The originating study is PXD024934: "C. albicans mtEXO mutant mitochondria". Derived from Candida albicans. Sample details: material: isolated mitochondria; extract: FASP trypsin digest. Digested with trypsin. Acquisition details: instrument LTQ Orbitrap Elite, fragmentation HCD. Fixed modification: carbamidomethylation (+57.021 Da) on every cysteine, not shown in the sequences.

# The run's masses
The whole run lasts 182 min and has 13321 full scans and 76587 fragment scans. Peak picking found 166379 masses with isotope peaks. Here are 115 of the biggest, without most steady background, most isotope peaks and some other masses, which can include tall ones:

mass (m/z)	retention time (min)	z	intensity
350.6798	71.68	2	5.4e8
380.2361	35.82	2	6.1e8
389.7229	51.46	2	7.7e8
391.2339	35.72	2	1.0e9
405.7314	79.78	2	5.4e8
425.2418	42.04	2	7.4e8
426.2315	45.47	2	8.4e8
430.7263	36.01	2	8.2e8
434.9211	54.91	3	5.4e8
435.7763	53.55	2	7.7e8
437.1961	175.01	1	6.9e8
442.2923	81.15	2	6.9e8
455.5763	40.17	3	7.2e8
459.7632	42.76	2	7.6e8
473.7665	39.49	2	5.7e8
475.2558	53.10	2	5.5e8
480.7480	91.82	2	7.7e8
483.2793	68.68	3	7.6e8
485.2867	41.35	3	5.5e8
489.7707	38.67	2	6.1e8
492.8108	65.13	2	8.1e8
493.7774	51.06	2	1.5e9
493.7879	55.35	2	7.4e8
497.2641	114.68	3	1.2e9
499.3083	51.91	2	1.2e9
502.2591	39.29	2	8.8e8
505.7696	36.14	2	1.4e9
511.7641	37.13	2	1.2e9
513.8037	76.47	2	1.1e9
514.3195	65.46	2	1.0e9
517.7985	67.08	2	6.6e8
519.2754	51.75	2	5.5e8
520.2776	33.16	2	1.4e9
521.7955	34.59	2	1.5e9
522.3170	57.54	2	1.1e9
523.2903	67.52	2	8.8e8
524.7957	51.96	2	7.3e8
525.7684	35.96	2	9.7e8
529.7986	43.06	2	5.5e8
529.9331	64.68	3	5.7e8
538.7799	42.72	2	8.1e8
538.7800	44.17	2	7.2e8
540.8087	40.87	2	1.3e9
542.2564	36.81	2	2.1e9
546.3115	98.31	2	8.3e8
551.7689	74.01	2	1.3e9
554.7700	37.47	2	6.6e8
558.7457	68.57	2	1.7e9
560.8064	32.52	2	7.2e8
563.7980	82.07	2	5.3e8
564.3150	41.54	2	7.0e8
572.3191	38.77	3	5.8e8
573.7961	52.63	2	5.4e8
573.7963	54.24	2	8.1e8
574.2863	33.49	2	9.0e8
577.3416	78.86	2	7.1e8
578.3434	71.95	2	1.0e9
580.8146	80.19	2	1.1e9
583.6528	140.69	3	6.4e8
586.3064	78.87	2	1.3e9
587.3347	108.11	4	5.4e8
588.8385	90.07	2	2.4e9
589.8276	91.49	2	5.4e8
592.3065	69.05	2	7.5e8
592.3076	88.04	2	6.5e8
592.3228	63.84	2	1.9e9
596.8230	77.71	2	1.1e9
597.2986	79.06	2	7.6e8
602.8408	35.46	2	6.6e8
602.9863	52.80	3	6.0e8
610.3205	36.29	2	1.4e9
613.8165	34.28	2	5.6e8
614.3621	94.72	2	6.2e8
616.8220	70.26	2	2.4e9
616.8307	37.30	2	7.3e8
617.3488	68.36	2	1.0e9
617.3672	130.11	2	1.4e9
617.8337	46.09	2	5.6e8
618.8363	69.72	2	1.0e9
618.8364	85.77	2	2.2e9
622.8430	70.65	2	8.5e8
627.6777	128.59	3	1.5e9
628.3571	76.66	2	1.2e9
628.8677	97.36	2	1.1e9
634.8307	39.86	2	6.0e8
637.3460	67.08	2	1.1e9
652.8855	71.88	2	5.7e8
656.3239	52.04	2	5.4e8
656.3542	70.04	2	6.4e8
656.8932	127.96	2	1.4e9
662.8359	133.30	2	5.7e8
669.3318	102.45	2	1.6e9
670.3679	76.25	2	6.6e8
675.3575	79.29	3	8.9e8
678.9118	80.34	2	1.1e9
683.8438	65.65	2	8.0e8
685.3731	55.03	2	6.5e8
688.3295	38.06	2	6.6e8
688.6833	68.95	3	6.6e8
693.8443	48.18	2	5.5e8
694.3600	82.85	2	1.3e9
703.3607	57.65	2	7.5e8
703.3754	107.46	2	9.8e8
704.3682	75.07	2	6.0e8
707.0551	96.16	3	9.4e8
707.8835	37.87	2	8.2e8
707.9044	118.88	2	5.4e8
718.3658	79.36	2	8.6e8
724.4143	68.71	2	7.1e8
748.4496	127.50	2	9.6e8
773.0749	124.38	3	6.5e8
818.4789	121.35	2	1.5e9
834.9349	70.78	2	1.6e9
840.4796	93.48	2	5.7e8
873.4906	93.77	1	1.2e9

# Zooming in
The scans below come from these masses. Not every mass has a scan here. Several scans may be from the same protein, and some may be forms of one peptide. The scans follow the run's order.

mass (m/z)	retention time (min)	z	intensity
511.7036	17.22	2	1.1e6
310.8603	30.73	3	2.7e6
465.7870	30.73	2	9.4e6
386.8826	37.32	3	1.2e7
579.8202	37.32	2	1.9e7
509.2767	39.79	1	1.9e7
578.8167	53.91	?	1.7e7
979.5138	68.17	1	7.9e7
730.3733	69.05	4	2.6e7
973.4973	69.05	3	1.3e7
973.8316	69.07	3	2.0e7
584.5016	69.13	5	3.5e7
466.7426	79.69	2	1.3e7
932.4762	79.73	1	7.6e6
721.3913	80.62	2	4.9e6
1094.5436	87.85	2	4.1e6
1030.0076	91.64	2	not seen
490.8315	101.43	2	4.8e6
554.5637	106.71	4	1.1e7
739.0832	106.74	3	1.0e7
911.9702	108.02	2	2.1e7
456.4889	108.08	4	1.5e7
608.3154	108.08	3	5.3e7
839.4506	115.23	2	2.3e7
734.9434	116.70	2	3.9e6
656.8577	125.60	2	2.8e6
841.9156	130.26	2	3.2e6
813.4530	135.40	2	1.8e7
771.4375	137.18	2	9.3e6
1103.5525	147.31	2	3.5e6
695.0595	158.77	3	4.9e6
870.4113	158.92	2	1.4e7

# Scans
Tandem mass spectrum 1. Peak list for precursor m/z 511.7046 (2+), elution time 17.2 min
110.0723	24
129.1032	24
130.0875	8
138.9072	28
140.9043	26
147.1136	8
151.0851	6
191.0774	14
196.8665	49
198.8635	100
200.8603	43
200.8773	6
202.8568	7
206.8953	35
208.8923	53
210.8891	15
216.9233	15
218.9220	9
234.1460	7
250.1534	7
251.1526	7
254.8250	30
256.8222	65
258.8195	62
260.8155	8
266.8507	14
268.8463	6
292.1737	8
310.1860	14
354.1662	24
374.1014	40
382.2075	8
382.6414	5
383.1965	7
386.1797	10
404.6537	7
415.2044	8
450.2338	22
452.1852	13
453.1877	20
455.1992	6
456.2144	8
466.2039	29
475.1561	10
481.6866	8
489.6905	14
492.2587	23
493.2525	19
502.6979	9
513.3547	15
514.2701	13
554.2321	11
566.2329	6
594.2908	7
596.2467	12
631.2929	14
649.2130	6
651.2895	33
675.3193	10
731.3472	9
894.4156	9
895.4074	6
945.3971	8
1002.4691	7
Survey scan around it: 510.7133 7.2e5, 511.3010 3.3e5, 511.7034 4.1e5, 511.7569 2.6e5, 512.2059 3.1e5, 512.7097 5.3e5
Labelled peaks: no assignments
Best candidate: not identified

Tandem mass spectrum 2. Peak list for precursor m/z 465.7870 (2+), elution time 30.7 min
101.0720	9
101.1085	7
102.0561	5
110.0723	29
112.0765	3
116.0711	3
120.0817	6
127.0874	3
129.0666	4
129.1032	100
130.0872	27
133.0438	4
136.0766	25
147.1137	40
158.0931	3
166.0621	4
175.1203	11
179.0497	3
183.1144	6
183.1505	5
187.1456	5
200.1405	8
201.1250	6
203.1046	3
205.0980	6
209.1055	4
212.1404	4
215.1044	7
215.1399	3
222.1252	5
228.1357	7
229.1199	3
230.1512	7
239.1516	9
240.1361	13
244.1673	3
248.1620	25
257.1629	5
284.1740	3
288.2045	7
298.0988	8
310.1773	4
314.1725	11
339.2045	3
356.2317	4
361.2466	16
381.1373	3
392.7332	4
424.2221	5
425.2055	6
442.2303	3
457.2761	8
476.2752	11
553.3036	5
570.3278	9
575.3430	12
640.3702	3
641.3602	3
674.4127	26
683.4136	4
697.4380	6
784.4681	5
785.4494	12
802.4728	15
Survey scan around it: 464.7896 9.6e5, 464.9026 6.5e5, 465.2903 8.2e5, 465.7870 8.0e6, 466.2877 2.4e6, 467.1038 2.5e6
Labelled peaks:
101.07 Q immonium
101.11 a1
129.10 y1-H2O
130.09 y1-NH3
147.11 y1
187.15 int(LT-CO)
200.14 int(QV-CO)
201.13 int(DL-CO)
215.10 int(VD)
215.14 int(LT)
228.14 int(QV)
229.12 int(DL)
230.15 y2-H2O
239.15 b2-H2O
240.14 b2-NH3
248.16 y2
257.16 b2
314.17 int(VVD)
339.20 b3-NH3
356.23 b3
361.25 y3
392.73 b7++
442.23 int(QVVD)
457.28 precursor-NH3++
476.28 y4
553.30 b5-NH3
570.33 b5
575.34 y5
674.41 y6
683.41 b6
784.47 b7
785.45 y7-NH3
802.47 y7
Best candidate: KQVVDLTK
Conf.: 99%
Protein: Uncharacterized protein (CAALFM_C404130WA, Q5A5V4)

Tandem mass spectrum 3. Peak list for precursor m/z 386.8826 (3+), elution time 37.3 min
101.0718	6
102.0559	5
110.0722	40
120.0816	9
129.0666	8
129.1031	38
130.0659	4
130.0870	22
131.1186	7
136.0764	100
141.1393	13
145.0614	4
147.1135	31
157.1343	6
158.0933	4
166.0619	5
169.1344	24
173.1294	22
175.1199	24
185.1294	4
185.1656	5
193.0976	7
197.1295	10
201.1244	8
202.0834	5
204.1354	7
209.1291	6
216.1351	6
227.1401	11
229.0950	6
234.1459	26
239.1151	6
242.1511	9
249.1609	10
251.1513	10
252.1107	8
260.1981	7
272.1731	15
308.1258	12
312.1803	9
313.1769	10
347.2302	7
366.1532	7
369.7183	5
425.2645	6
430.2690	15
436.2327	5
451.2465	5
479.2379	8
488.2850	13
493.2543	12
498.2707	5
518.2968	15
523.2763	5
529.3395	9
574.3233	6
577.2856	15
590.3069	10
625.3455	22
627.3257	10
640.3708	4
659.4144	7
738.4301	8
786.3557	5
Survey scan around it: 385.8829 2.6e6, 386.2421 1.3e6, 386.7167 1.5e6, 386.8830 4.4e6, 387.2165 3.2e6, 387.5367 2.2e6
Labelled peaks:
110.07 H immonium
129.10 y1-H2O
130.09 y1-NH3
136.08 Y immonium
147.11 y1
173.13 a2
201.12 b2
260.20 y2
308.13 int(SGY)
313.18 y5++
366.15 int(HNN)
369.72 y6++
451.25 y7++
479.24 int(IHNN)
488.29 y4
523.28 y9++
625.35 y5
738.43 y6
Best candidate: ISGYIHNNLK
Conf.: 99%
Protein: Flavohemoprotein (YHB1, Q59MV9)

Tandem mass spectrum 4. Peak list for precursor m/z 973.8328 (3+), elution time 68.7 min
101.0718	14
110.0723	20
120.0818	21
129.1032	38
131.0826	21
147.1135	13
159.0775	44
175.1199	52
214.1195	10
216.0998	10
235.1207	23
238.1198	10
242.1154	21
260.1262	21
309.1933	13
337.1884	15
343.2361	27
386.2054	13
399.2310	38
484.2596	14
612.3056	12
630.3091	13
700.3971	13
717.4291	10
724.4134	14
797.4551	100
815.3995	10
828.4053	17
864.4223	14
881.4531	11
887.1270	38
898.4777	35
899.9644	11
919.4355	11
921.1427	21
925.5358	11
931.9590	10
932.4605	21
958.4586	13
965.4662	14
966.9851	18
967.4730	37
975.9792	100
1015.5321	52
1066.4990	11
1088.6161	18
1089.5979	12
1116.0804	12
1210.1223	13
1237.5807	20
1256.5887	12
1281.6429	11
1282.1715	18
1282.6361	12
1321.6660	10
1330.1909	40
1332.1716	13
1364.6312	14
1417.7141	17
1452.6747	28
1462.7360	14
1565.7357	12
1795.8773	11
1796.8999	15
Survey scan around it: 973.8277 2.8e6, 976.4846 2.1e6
Labelled peaks:
110.07 H immonium
131.08 a2
159.08 b2
175.12 y1
235.12 int(PH)
242.12 b3-H2O
260.13 b3
386.21 y3-NH3
399.23 y7++
700.40 y6
797.46 y7
887.13 y25+++
898.48 y16++
925.54 y8
966.99 y17++
1015.53 y18++
1088.62 y9
1281.64 y24++
1321.67 y25-NH3++
1330.19 y25++
1462.74 y13
Best candidate: SATPGSSTSIPHPHVTSADYKPPVTIDR via the M+1 peak
Conf.: 90%
Protein: Uncharacterized protein (CAALFM_C404130WA, Q5A5V4)

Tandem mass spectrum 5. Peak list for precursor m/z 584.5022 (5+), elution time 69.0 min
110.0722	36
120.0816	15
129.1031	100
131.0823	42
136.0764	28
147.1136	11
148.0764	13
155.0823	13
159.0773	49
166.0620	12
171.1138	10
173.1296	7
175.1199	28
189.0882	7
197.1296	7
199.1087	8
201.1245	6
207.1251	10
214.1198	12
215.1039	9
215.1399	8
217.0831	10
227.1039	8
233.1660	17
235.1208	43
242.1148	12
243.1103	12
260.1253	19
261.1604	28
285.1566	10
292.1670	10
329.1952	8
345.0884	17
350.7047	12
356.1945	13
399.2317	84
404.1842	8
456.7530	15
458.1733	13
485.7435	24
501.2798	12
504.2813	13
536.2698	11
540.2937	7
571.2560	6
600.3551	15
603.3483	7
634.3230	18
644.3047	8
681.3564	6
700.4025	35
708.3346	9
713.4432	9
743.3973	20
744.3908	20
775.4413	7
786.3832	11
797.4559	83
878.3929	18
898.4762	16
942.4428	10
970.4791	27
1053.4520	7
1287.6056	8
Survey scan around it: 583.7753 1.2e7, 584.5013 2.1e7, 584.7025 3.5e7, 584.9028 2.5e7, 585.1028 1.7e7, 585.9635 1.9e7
Labelled peaks:
110.07 H immonium
131.08 a2
136.08 Y immonium
155.08 int(PG)
159.08 b2
171.11 int(TP-CO)
173.13 int(SI-CO)
175.12 y1
189.09 int(ST)
197.13 int(PV)
199.11 int(TP)
201.12 int(SI)
207.13 int(PH-CO)
215.14 int(TI)
235.12 int(PH)
242.11 b3-H2O
260.13 b3
292.17 int(YK)
350.70 y6++
399.23 y7++
504.28 y4
603.35 y5
681.36 y12++
700.40 y6
797.46 y7
898.48 y16++
Best candidate: SATPGSSTSIPHPHVTSADYKPPVTIDR
Conf.: 90%
Protein: Uncharacterized protein (CAALFM_C404130WA, Q5A5V4)

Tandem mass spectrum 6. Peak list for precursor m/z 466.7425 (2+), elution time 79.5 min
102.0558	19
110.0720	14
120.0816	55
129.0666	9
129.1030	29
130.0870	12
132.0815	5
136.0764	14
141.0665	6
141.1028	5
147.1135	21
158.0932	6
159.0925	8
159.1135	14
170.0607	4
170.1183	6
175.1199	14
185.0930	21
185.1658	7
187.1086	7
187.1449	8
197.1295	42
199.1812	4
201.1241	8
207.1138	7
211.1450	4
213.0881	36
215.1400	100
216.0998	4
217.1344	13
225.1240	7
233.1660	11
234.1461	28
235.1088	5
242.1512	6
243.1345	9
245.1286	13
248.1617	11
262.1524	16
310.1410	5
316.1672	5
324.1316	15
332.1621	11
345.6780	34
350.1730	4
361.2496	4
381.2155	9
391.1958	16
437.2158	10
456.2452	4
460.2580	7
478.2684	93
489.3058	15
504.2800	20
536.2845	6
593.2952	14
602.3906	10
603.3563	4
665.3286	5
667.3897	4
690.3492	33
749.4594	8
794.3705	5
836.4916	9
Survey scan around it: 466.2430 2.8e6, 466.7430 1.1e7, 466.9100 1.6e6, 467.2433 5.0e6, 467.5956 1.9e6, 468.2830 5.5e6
Labelled peaks:
102.06 a1
120.08 F immonium
129.10 y1-H2O
130.09 y1-NH3
147.11 y1
185.09 int(PD-CO)
207.11 int(FS-CO)
211.15 int(LP)
213.09 int(PD)
215.14 a2
217.13 int(PF-CO)
225.12 b2-H2O
234.15 y2
235.11 int(FS)
243.13 b2
245.13 int(PF)
310.14 int(PDP)
332.16 int(PFS)
345.68 y6++
381.22 y3
460.26 y4-H2O
478.27 y4
593.30 y5
690.35 y6
Best candidate: ELPDPFSK
Conf.: 99%
Protein: Uncharacterized protein (CAALFM_C404130WA, Q5A5V4)

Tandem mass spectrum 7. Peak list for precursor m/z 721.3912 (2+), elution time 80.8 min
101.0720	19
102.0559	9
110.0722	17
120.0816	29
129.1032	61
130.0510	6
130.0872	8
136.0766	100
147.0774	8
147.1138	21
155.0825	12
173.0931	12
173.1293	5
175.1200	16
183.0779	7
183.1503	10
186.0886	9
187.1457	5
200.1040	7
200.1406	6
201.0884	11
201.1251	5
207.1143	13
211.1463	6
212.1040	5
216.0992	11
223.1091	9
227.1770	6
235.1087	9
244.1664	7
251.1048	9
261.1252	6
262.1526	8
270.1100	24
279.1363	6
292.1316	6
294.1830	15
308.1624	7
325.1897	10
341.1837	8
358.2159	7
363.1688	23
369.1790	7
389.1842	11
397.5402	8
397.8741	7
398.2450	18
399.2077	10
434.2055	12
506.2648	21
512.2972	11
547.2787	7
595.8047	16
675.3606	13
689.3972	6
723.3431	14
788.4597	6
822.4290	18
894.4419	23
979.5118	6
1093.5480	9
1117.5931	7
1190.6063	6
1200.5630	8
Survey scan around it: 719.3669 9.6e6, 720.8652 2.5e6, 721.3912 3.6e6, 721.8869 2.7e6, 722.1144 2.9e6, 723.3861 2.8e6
Labelled peaks:
101.07 Q immonium
102.06 E immonium
120.08 F immonium
129.10 y1-H2O
130.09 y1-NH3
147.11 y1
212.10 b2
244.17 y2
308.16 b3-NH3
325.19 b3
398.25 y4
1117.59 y10
Best candidate: NPIFQTETIPGPK
Conf.: 85%
Protein: 4-aminobutyrate aminotransferase (UGA11, Q5AHE2)
Another precursor seems to contribute: AYQAIPYQPDFK (2+), giving b2 235.11, y2 294.18, b3 363.17, b4 434.21, y4 506.26, y7 894.44

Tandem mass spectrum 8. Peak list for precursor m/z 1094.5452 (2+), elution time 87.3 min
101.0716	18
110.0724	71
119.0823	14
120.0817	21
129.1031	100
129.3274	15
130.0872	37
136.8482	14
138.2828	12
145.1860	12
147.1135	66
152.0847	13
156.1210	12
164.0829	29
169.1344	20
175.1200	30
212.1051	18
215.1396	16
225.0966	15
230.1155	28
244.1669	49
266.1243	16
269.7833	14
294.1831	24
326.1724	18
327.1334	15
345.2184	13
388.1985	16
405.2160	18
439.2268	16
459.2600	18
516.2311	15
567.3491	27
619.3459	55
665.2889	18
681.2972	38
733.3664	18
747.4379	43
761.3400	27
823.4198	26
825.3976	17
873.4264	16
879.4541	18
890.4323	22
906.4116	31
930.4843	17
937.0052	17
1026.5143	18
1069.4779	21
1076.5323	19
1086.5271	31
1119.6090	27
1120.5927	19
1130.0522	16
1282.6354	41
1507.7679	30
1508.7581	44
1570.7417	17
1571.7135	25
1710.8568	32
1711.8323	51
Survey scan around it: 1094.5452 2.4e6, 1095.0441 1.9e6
Labelled peaks:
101.07 Q immonium
110.07 H immonium
120.08 F immonium
129.10 y1-H2O
130.09 y1-NH3
147.11 y1
212.11 b2-H2O
230.12 b2
244.17 y2
345.22 y3
459.26 y4
906.41 b7
1069.48 b8
1119.61 y10
1710.86 y14
1711.83 b14-H2O
Best candidate: TQTFQHYYPYTSLVNTPK
Conf.: 98%
Protein: N-acetylglucosaminylphosphatidylinositol deacetylase (CAALFM_C110320WA, A0A1D8PEU2)

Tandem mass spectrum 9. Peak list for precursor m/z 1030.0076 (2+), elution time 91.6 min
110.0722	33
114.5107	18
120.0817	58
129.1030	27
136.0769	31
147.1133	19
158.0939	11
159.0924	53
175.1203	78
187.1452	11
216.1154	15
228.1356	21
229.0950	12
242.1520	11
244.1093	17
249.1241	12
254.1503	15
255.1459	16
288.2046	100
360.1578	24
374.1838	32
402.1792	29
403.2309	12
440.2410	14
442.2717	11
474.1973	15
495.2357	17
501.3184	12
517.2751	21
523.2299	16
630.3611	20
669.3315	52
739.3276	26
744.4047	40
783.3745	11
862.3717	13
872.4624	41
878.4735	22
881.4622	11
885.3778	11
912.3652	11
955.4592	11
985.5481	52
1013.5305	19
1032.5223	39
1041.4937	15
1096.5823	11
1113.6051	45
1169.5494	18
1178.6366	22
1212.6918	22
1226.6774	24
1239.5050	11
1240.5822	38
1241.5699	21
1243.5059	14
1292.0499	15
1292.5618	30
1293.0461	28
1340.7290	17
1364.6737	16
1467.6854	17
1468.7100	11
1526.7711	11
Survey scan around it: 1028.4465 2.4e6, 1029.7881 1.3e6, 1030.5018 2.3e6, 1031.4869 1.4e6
Labelled peaks:
120.08 F immonium
158.09 y1-NH3
175.12 y1
288.20 y2
403.23 y3
517.28 y4
630.36 y5
744.40 y6
872.46 y7
985.55 y8
1096.58 y9-NH3
1113.61 y9
1169.55 b10-H2O
1226.68 y10
1340.73 y11
Best candidate: FDNNNNNLQLQNLNDIR
Conf.: 99%
Protein: N-acetylglucosaminylphosphatidylinositol deacetylase (CAALFM_C110320WA, A0A1D8PEU2)

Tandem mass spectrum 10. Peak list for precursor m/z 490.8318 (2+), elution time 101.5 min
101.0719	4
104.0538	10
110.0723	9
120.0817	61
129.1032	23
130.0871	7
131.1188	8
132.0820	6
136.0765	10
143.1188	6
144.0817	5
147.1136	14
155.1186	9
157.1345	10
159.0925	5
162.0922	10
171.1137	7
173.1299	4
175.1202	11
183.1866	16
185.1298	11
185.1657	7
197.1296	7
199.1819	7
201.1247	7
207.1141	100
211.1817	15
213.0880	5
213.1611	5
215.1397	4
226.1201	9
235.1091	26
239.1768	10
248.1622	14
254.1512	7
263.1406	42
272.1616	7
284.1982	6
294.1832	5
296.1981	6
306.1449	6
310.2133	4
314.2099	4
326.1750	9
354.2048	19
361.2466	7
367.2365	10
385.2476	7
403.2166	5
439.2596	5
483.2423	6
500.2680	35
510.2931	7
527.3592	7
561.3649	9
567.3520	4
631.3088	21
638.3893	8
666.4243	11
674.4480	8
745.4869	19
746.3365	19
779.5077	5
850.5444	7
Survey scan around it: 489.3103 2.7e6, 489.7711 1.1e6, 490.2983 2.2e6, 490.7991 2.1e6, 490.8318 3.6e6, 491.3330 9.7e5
Labelled peaks: no assignments
Best candidate: unassigned
Some peaks fit a peptide that may have been co-isolated: SFALSLITK (2+), giving y1 147.11, b2 235.11, y2 248.16, b3 306.14, y3 361.25, y5 561.36, y6 674.45, y7 745.49

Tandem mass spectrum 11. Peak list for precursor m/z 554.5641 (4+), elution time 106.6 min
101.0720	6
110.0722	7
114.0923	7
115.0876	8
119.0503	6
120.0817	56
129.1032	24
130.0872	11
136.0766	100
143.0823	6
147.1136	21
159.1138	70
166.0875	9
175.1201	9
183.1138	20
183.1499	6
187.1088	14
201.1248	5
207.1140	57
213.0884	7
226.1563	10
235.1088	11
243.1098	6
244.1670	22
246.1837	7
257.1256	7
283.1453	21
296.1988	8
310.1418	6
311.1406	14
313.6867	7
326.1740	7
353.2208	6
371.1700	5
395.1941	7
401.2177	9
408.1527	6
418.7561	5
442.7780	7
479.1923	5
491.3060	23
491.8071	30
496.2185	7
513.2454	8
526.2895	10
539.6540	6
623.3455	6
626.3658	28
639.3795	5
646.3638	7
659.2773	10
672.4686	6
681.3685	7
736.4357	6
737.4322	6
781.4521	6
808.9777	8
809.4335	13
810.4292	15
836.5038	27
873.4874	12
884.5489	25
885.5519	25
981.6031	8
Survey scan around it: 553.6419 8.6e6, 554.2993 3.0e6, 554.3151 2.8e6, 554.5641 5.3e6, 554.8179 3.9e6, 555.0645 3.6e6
Labelled peaks:
120.08 F immonium
136.08 Y immonium
159.11 a2
175.12 y1
187.11 b2
313.69 y5++
401.22 y3
418.76 y7++
539.65 y14+++
626.37 y5
808.98 y14++
836.50 y7
Best candidate: SVYFTPVDKDLLPLPKPER via the M+1 peak
Conf.: 70%
Protein: Flavohemoprotein (YHB1, Q59MV9), if the peptide is right

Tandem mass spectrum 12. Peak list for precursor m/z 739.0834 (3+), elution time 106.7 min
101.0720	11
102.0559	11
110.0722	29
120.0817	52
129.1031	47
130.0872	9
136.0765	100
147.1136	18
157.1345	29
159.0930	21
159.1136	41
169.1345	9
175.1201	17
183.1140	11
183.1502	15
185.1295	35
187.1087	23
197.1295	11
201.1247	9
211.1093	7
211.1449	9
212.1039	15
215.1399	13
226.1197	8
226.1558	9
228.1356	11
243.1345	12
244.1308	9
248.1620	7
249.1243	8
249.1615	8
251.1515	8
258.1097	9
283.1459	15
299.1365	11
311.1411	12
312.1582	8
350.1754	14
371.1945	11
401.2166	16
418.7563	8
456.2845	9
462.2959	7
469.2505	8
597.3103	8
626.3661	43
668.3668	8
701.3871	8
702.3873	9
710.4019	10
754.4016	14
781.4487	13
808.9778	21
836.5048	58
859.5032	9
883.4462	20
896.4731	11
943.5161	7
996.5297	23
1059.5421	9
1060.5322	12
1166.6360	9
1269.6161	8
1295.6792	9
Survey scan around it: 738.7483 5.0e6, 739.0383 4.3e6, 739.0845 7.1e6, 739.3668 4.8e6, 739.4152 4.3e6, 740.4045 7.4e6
Labelled peaks:
102.06 E immonium
120.08 F immonium
136.08 Y immonium
159.11 a2
175.12 y1
187.11 b2
312.16 int(PVD)
350.18 b3
401.22 y3
418.76 y7++
626.37 y5
668.37 int(PVDKDL)
808.98 y14++
836.50 y7
859.50 y15++
Best candidate: SVYFTPVDKDLLPLPKPER via the M+1 peak
Conf.: 90%
Protein: Flavohemoprotein (YHB1, Q59MV9)

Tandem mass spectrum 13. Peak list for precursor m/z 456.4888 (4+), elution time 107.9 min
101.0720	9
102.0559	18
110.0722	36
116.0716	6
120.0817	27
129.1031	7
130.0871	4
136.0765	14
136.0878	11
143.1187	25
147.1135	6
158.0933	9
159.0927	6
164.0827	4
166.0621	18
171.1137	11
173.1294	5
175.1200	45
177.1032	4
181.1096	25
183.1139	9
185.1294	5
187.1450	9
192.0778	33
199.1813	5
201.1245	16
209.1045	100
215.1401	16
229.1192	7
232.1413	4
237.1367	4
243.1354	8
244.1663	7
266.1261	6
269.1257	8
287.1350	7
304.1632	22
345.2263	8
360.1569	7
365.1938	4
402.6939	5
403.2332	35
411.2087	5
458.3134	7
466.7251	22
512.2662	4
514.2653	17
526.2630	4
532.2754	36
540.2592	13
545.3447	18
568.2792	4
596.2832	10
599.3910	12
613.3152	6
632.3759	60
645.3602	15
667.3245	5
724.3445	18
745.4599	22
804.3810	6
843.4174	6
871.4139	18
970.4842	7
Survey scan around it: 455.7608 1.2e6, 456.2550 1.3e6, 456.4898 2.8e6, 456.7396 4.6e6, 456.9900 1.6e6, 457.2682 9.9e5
Labelled peaks:
101.07 Q immonium
102.06 E immonium
110.07 H immonium
120.08 F immonium
158.09 y1-NH3
175.12 y1
181.11 a2
201.12 int(EV-CO)
209.10 b2
215.14 int(LE-CO)
229.12 int(EV)
237.14 int(VH)
243.14 int(LE)
266.13 int(HQ)
287.14 y2-NH3
304.16 y2
360.16 int(PFD)
365.19 int(VHQ)
402.69 b7++
403.23 y3
466.73 b8++
512.27 int(VHQF)
514.27 y4-H2O
532.28 y4
540.26 b9++
596.28 int(PFDVH)
645.36 y5
667.32 b6
724.34 int(PFDVHQ)
804.38 b7
Best candidate: AHPFDVHQFVLEVER
Conf.: 99%
Protein: Uncharacterized protein (CAALFM_C404130WA, Q5A5V4)

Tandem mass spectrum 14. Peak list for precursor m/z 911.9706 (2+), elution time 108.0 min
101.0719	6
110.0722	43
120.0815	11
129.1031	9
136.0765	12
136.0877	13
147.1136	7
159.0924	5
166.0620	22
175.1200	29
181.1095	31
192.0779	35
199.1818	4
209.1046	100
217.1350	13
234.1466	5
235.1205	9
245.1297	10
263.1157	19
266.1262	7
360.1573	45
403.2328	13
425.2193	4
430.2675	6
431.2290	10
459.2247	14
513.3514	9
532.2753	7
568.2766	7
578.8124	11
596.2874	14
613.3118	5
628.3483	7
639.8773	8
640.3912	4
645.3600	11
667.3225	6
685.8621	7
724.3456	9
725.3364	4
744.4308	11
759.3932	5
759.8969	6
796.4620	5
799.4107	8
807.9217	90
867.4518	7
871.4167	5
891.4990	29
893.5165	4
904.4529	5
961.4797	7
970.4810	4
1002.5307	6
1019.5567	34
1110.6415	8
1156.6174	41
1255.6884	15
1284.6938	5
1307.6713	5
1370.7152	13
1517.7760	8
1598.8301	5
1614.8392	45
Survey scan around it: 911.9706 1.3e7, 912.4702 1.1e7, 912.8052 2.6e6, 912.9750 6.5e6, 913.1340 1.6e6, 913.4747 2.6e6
Same neutral mass as scan 13, in a different charge state and at about the same time. Recurring here: scan 13's b2, b6, y1, y3, y4 and y5.
Labelled peaks:
101.07 Q immonium
110.07 H immonium
120.08 F immonium
175.12 y1
181.11 a2
209.10 b2
217.14 int(PF-CO)
235.12 int(HP)
245.13 int(PF)
266.13 int(HQ)
360.16 int(PFD)
403.23 y3
459.22 int(PFDV)
532.28 y4
578.81 y9++
596.29 int(PFDVH)
628.35 y10++
645.36 y5
667.32 b6
685.86 y11++
724.35 int(PFDVHQ)
744.43 y6
759.39 y12++
759.90 y12++ isotope
799.41 y13-NH3++
807.92 y13++
867.45 y14-H2O++
891.50 y7
1002.53 y8-NH3
1019.56 y8
1156.62 y9
1255.69 y10
1370.72 y11
1517.78 y12
1614.84 y13
Best candidate: AHPFDVHQFVLEVER
Conf.: 99%
Protein: Uncharacterized protein (CAALFM_C404130WA, Q5A5V4)

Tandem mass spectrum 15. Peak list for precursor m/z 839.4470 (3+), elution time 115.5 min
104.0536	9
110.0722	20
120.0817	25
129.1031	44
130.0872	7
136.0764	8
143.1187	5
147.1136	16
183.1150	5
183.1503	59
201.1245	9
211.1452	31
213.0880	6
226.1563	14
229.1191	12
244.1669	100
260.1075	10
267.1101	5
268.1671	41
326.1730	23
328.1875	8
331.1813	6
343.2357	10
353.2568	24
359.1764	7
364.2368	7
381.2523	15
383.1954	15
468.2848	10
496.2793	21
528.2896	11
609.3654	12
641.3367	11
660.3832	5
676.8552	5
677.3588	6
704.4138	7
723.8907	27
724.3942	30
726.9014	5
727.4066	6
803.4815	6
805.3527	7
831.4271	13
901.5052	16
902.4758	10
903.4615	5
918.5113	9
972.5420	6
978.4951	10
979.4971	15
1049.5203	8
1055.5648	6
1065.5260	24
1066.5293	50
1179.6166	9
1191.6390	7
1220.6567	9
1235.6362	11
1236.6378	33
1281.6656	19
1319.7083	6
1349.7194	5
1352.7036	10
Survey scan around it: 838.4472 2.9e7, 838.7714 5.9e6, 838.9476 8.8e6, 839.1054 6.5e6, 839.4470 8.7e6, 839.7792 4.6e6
Labelled peaks:
110.07 H immonium
120.08 F immonium
136.08 Y immonium
343.24 b3
528.29 y9++
641.34 y11++
676.86 y12++
677.36 y12++ isotope
704.41 y6
724.39 y13-H2O++
803.48 y7
918.51 y8
978.50 y17++
1049.52 b9
1055.56 y9
1281.67 y11
1352.70 y12
Best candidate: KLTTDDLDFIAPEHDVYLVGPR via the M+2 peak
Conf.: 90%
Protein: Flavohemoprotein (YHB1, Q59MV9)

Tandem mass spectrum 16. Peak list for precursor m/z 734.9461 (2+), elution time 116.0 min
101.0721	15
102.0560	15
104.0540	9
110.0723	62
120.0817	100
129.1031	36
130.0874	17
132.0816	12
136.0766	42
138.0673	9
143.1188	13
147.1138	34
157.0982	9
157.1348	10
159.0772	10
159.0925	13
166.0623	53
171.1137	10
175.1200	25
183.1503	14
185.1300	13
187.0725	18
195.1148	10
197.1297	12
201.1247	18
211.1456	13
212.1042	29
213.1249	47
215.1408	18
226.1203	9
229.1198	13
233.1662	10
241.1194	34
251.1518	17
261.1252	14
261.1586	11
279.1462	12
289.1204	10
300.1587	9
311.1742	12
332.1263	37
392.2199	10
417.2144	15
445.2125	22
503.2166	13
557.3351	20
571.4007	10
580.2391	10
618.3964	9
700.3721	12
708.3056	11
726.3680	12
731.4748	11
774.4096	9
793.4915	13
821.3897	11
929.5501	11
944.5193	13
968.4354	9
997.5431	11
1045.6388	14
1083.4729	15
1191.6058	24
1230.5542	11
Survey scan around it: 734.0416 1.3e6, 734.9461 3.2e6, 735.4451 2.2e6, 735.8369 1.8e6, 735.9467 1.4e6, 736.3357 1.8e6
Labelled peaks:
129.10 y1-H2O
130.09 y1-NH3
147.11 y1
183.15 a2
201.12 y2-NH3
211.15 b2
392.22 y4
618.40 y6
731.47 y7
1045.64 y10
Best candidate: IPNVSNIILISSAK
Conf.: 90%
Protein: Iron-sulfur protein IND1 (CAALFM_C200810CA, Q5AD24)

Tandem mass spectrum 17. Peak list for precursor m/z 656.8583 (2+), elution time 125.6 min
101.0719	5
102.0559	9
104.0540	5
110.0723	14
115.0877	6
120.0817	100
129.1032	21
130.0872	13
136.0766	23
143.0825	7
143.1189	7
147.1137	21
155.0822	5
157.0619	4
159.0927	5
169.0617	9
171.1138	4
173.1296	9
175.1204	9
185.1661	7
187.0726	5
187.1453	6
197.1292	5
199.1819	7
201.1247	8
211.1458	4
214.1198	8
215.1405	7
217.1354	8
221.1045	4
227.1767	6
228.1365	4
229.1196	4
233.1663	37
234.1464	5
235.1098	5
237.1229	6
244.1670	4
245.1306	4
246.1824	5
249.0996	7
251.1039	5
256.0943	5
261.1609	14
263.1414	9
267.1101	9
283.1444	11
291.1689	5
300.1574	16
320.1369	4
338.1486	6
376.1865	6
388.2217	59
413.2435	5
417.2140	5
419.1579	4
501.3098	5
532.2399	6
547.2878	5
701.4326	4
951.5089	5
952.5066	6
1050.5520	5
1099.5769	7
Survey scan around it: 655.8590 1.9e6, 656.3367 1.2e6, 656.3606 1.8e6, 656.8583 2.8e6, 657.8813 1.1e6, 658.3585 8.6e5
Labelled peaks:
120.08 F immonium
129.10 y1-H2O
130.09 y1-NH3
147.11 y1
155.08 int(PG)
173.13 int(SL-CO)
199.18 int(LI-CO)
201.12 int(SL)
211.15 int(IP)
227.18 int(LI)
229.12 int(LD)
233.17 a2
234.15 y2
235.11 int(SF)
261.16 b2
291.17 y3
376.19 b3
388.22 y4
501.31 y5
701.43 y7
1050.55 y10
Best candidate: FLDSFSLIPGSK via the M+2 peak
Conf.: 99%
Protein: UBX domain-containing protein (CAALFM_C107390WA, Q59WE0)

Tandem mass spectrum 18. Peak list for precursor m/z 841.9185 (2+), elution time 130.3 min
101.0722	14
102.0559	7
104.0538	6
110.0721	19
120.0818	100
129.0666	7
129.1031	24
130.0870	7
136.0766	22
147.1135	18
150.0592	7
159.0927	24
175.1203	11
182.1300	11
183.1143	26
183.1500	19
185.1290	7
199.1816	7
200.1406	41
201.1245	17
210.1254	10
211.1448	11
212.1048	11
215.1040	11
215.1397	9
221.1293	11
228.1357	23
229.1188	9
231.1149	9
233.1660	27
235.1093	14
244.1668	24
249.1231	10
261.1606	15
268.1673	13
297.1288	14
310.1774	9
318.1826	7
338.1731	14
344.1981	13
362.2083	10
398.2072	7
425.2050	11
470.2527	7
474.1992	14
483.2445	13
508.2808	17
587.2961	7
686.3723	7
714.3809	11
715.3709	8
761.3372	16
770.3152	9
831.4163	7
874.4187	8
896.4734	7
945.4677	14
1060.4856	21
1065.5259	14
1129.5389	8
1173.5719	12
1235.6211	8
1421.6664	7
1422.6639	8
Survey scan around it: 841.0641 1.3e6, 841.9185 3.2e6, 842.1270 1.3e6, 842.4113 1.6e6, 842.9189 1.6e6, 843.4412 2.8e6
Labelled peaks:
110.07 H immonium
120.08 F immonium
136.08 Y immonium
175.12 y1
233.17 a2
261.16 b2
344.20 b3-H2O
362.21 b3
483.24 y4
587.30 y10++
761.34 y6
874.42 y7
945.47 y8
1060.49 y9
1173.57 y10
1421.67 y12
1422.66 y12 isotope
Best candidate: FITFLDAIYDNHGR via the M+1 peak
Conf.: 90%

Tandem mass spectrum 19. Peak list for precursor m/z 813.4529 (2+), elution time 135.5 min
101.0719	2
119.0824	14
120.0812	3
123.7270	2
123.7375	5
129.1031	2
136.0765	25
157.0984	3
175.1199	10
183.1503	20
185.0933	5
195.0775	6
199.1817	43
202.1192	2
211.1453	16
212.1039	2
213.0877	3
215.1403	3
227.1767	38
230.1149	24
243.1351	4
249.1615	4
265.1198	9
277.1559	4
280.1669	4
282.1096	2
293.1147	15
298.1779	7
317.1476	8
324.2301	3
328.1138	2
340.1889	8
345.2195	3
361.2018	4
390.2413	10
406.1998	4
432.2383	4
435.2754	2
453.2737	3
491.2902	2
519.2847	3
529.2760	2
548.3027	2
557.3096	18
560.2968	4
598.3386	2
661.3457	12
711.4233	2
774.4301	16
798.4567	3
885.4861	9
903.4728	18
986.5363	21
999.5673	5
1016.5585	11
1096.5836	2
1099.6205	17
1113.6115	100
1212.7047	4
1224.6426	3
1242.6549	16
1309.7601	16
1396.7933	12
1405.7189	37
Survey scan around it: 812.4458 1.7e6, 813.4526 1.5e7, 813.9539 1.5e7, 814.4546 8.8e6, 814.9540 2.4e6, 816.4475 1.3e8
Labelled peaks:
101.07 Q immonium
120.08 F immonium
136.08 Y immonium
175.12 y1
202.12 a2
212.10 b2-H2O
213.09 b2-NH3
230.11 b2
280.17 int(SPI-H2O)
298.18 int(SPI)
317.15 b3
324.23 int(PII)
435.28 y3
598.34 y4
711.42 y5
798.46 y6
885.49 y7
986.54 y8
1099.62 y9
1212.70 y10
1309.76 y11
1396.79 y12
Best candidate: TQSPIITSSLYFLR
Conf.: 99%
Protein: Uncharacterized protein (CAALFM_C404130WA, Q5A5V4)

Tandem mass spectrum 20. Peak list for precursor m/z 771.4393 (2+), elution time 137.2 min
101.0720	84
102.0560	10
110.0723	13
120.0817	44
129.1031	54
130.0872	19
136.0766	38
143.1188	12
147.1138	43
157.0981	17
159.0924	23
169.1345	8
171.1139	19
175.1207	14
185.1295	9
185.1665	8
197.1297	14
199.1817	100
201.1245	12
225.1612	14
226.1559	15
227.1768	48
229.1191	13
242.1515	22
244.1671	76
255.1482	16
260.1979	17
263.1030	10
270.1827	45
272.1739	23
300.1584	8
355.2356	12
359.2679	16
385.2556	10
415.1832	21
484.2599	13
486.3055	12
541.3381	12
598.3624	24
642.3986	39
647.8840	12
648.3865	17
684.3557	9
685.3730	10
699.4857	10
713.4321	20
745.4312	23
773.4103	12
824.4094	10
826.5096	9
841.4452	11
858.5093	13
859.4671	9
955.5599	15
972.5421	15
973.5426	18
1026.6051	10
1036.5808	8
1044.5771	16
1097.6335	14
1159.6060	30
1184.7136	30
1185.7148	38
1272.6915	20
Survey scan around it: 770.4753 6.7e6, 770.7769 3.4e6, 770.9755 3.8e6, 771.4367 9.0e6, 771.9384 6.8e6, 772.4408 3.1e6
Labelled peaks:
120.08 F immonium
129.10 a2
130.09 y1-NH3
147.11 y1
157.10 b2
226.16 y2-H2O
244.17 y2
270.18 b3
300.16 int(LDA)
415.18 int(LDAD)
541.34 y5
598.36 y6
684.36 b7
745.43 y7
858.51 y8
973.54 y9
1044.58 y10
1159.61 y11
1272.69 y12
Best candidate: VGILDADIFGPSIPK
Conf.: 99%
Protein: Iron-sulfur protein IND1 (CAALFM_C200810CA, Q5AD24)
Another precursor seems to contribute: KVSIEAGSSIIQAAELAGVTIPR (3+), giving y1 175.12, y2 272.17, y3 385.26, y4 486.31, y6 642.40, y7 713.43, y9 955.56, b10 972.54, y10 1026.61, y11 1097.63

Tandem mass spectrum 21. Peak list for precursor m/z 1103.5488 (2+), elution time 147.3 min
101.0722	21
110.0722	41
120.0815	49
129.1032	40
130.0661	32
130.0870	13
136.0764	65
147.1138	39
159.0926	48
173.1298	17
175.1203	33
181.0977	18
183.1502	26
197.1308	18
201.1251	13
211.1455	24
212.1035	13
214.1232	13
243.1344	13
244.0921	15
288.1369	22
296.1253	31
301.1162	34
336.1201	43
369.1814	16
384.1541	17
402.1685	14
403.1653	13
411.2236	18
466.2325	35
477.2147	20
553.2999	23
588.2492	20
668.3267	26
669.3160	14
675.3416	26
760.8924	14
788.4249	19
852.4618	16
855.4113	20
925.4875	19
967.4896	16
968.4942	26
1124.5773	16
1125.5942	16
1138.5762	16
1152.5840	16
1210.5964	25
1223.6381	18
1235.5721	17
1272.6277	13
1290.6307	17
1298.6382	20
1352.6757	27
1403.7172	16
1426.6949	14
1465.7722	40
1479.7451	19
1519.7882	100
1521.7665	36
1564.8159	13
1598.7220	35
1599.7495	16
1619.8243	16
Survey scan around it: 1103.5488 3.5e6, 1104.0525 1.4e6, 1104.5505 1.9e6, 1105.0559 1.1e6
Labelled peaks:
101.07 Q immonium
129.10 y1-H2O
130.09 y1-NH3
136.08 Y immonium
147.11 y1
159.09 W immonium
288.14 b2
301.12 int(DGQ)
403.17 b3
411.22 y3
553.30 int(PLVNE)
588.25 b5
668.33 y5
669.32 b6-H2O
967.49 y7
1210.60 y9
1519.79 y12
1521.77 b13-NH3
Best candidate: WTDGQVPLVNEWIEQTYK
Conf.: 99%
Protein: UBX domain-containing protein (CAALFM_C107390WA, Q59WE0)

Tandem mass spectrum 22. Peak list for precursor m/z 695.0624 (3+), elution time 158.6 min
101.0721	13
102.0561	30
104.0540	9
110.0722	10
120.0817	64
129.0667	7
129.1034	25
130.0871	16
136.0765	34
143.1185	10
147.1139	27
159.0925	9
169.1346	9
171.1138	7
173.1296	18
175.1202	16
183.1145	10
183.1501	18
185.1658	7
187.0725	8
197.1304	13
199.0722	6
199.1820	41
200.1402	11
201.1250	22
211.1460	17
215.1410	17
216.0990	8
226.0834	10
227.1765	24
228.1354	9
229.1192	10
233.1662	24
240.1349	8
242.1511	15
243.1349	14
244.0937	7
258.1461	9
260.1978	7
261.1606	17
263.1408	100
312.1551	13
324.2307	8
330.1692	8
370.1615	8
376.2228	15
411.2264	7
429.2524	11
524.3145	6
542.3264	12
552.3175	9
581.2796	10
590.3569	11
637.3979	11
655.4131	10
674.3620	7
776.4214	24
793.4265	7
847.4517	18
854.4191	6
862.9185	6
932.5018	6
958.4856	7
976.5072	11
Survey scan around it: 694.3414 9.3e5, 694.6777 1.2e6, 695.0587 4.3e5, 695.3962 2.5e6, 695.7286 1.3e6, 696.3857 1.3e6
Labelled peaks:
101.07 Q immonium
102.06 E immonium
129.10 y1-H2O
130.09 y1-NH3
147.11 y1
199.18 a2
227.18 b2
258.15 y2-NH3
324.23 int(PIL)
330.17 int(LDT)
376.22 y3
590.36 y5
637.40 b6-H2O
655.41 b6
776.42 y7
847.45 y8
958.49 y9-H2O
976.51 y9
Best candidate: IILDTVPILEEAGETLTQK
Conf.: 90%
Protein: Flavohemoprotein (YHB1, Q59MV9)

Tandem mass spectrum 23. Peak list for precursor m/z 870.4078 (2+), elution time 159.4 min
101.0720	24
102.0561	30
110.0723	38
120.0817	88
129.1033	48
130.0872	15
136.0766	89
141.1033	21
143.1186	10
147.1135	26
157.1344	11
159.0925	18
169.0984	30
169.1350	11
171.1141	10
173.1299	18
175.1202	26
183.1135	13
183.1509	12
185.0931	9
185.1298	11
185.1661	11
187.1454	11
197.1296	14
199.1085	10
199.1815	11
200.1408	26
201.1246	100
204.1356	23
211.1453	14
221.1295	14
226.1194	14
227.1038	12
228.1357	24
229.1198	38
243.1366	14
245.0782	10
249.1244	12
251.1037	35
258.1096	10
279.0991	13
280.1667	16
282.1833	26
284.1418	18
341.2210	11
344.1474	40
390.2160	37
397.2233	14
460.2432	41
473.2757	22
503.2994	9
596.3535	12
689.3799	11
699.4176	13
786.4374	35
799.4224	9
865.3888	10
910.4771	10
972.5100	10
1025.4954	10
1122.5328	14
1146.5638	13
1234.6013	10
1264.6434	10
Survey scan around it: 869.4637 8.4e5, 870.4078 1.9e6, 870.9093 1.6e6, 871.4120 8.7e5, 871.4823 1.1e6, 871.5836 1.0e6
Labelled peaks:
129.10 y1-H2O
130.09 y1-NH3
136.08 Y immonium
147.11 y1
159.09 W immonium
201.12 a2
204.14 y2
229.12 b2
344.15 b3
390.22 y3
397.22 int(PWI)
503.30 y4
689.38 y5
786.44 y6
972.51 y7
Best candidate: DIDYSSSWPWIWGK
Conf.: 99%
Protein: Uncharacterized protein (CAALFM_C404130WA, Q5A5V4)

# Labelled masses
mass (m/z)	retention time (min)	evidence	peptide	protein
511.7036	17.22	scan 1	unknown	-
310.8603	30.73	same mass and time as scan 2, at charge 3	KQVVDLTK	Uncharacterized protein (Q5A5V4)
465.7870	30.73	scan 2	KQVVDLTK	Uncharacterized protein (Q5A5V4)
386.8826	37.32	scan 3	ISGYIHNNLK	YHB1
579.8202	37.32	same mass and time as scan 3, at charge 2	ISGYIHNNLK	YHB1
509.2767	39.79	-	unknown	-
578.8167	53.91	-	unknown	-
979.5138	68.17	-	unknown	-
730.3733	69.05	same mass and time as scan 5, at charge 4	SATPGSSTSIPHPHVTSADYKPPVTIDR	Uncharacterized protein (Q5A5V4)
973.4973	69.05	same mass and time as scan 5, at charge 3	SATPGSSTSIPHPHVTSADYKPPVTIDR	Uncharacterized protein (Q5A5V4)
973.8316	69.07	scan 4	SATPGSSTSIPHPHVTSADYKPPVTIDR via the M+1 peak	Uncharacterized protein (Q5A5V4)
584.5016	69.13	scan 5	SATPGSSTSIPHPHVTSADYKPPVTIDR	Uncharacterized protein (Q5A5V4)
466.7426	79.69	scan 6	ELPDPFSK	Uncharacterized protein (Q5A5V4)
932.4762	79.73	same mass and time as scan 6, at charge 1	ELPDPFSK	Uncharacterized protein (Q5A5V4)
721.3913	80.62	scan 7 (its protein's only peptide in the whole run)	NPIFQTETIPGPK	UGA11 (rests on one peptide)
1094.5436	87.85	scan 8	TQTFQHYYPYTSLVNTPK	N-acetylglucosaminylphosphatidylinositol deacetylase (A0A1D8PEU2)
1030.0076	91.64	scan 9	FDNNNNNLQLQNLNDIR	N-acetylglucosaminylphosphatidylinositol deacetylase (A0A1D8PEU2)
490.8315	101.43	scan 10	unknown	-
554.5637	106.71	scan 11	SVYFTPVDKDLLPLPKPER via the M+1 peak (uncertain)	YHB1, if the peptide is right
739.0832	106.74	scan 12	SVYFTPVDKDLLPLPKPER via the M+1 peak	YHB1
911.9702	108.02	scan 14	AHPFDVHQFVLEVER	Uncharacterized protein (Q5A5V4)
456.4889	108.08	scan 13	AHPFDVHQFVLEVER	Uncharacterized protein (Q5A5V4)
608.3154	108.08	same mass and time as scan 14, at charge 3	AHPFDVHQFVLEVER	Uncharacterized protein (Q5A5V4)
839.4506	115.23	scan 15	KLTTDDLDFIAPEHDVYLVGPR via the M+2 peak	YHB1
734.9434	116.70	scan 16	IPNVSNIILISSAK	Iron-sulfur protein IND1 (Q5AD24)
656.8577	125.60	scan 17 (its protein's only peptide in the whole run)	FLDSFSLIPGSK via the M+2 peak	UBX domain-containing protein (Q59WE0) (rests on one peptide)
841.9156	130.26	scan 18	FITFLDAIYDNHGR via the M+1 peak	-
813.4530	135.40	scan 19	TQSPIITSSLYFLR	Uncharacterized protein (Q5A5V4)
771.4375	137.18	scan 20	VGILDADIFGPSIPK	Iron-sulfur protein IND1 (Q5AD24)
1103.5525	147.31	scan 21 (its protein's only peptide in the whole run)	WTDGQVPLVNEWIEQTYK	UBX domain-containing protein (Q59WE0) (rests on one peptide)
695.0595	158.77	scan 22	IILDTVPILEEAGETLTQK	YHB1
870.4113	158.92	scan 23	DIDYSSSWPWIWGK	Uncharacterized protein (Q5A5V4)

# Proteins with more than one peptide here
- Scans 2, 4, 5, 6, 13, 14, 19 and 23: 6 peptides of Uncharacterized protein (CAALFM_C404130WA, Q5A5V4). These scans cover residues 54-89, 117-130, 142-155, 188-202 and 206-213 of its 220 residues.
- Scans 3, 12, 15 and 22: 4 peptides of Flavohemoprotein (YHB1, Q59MV9). These scans cover residues 17-35, 175-193, 237-246 and 350-371 of its 398 residues. Scan 11 may belong here too.
- Scans 8 and 9: 2 peptides of N-acetylglucosaminylphosphatidylinositol deacetylase (CAALFM_C110320WA, A0A1D8PEU2). These scans cover residues 41-58 and 293-309 of its 354 residues.
- Scans 16 and 20: 2 peptides of Iron-sulfur protein IND1 (CAALFM_C200810CA, Q5AD24). These scans cover residues 51-64 and 87-101 of its 300 residues.
- Scans 17 and 21: 2 peptides of UBX domain-containing protein (CAALFM_C107390WA, Q59WE0). These scans cover residues 331-360 of its 546 residues.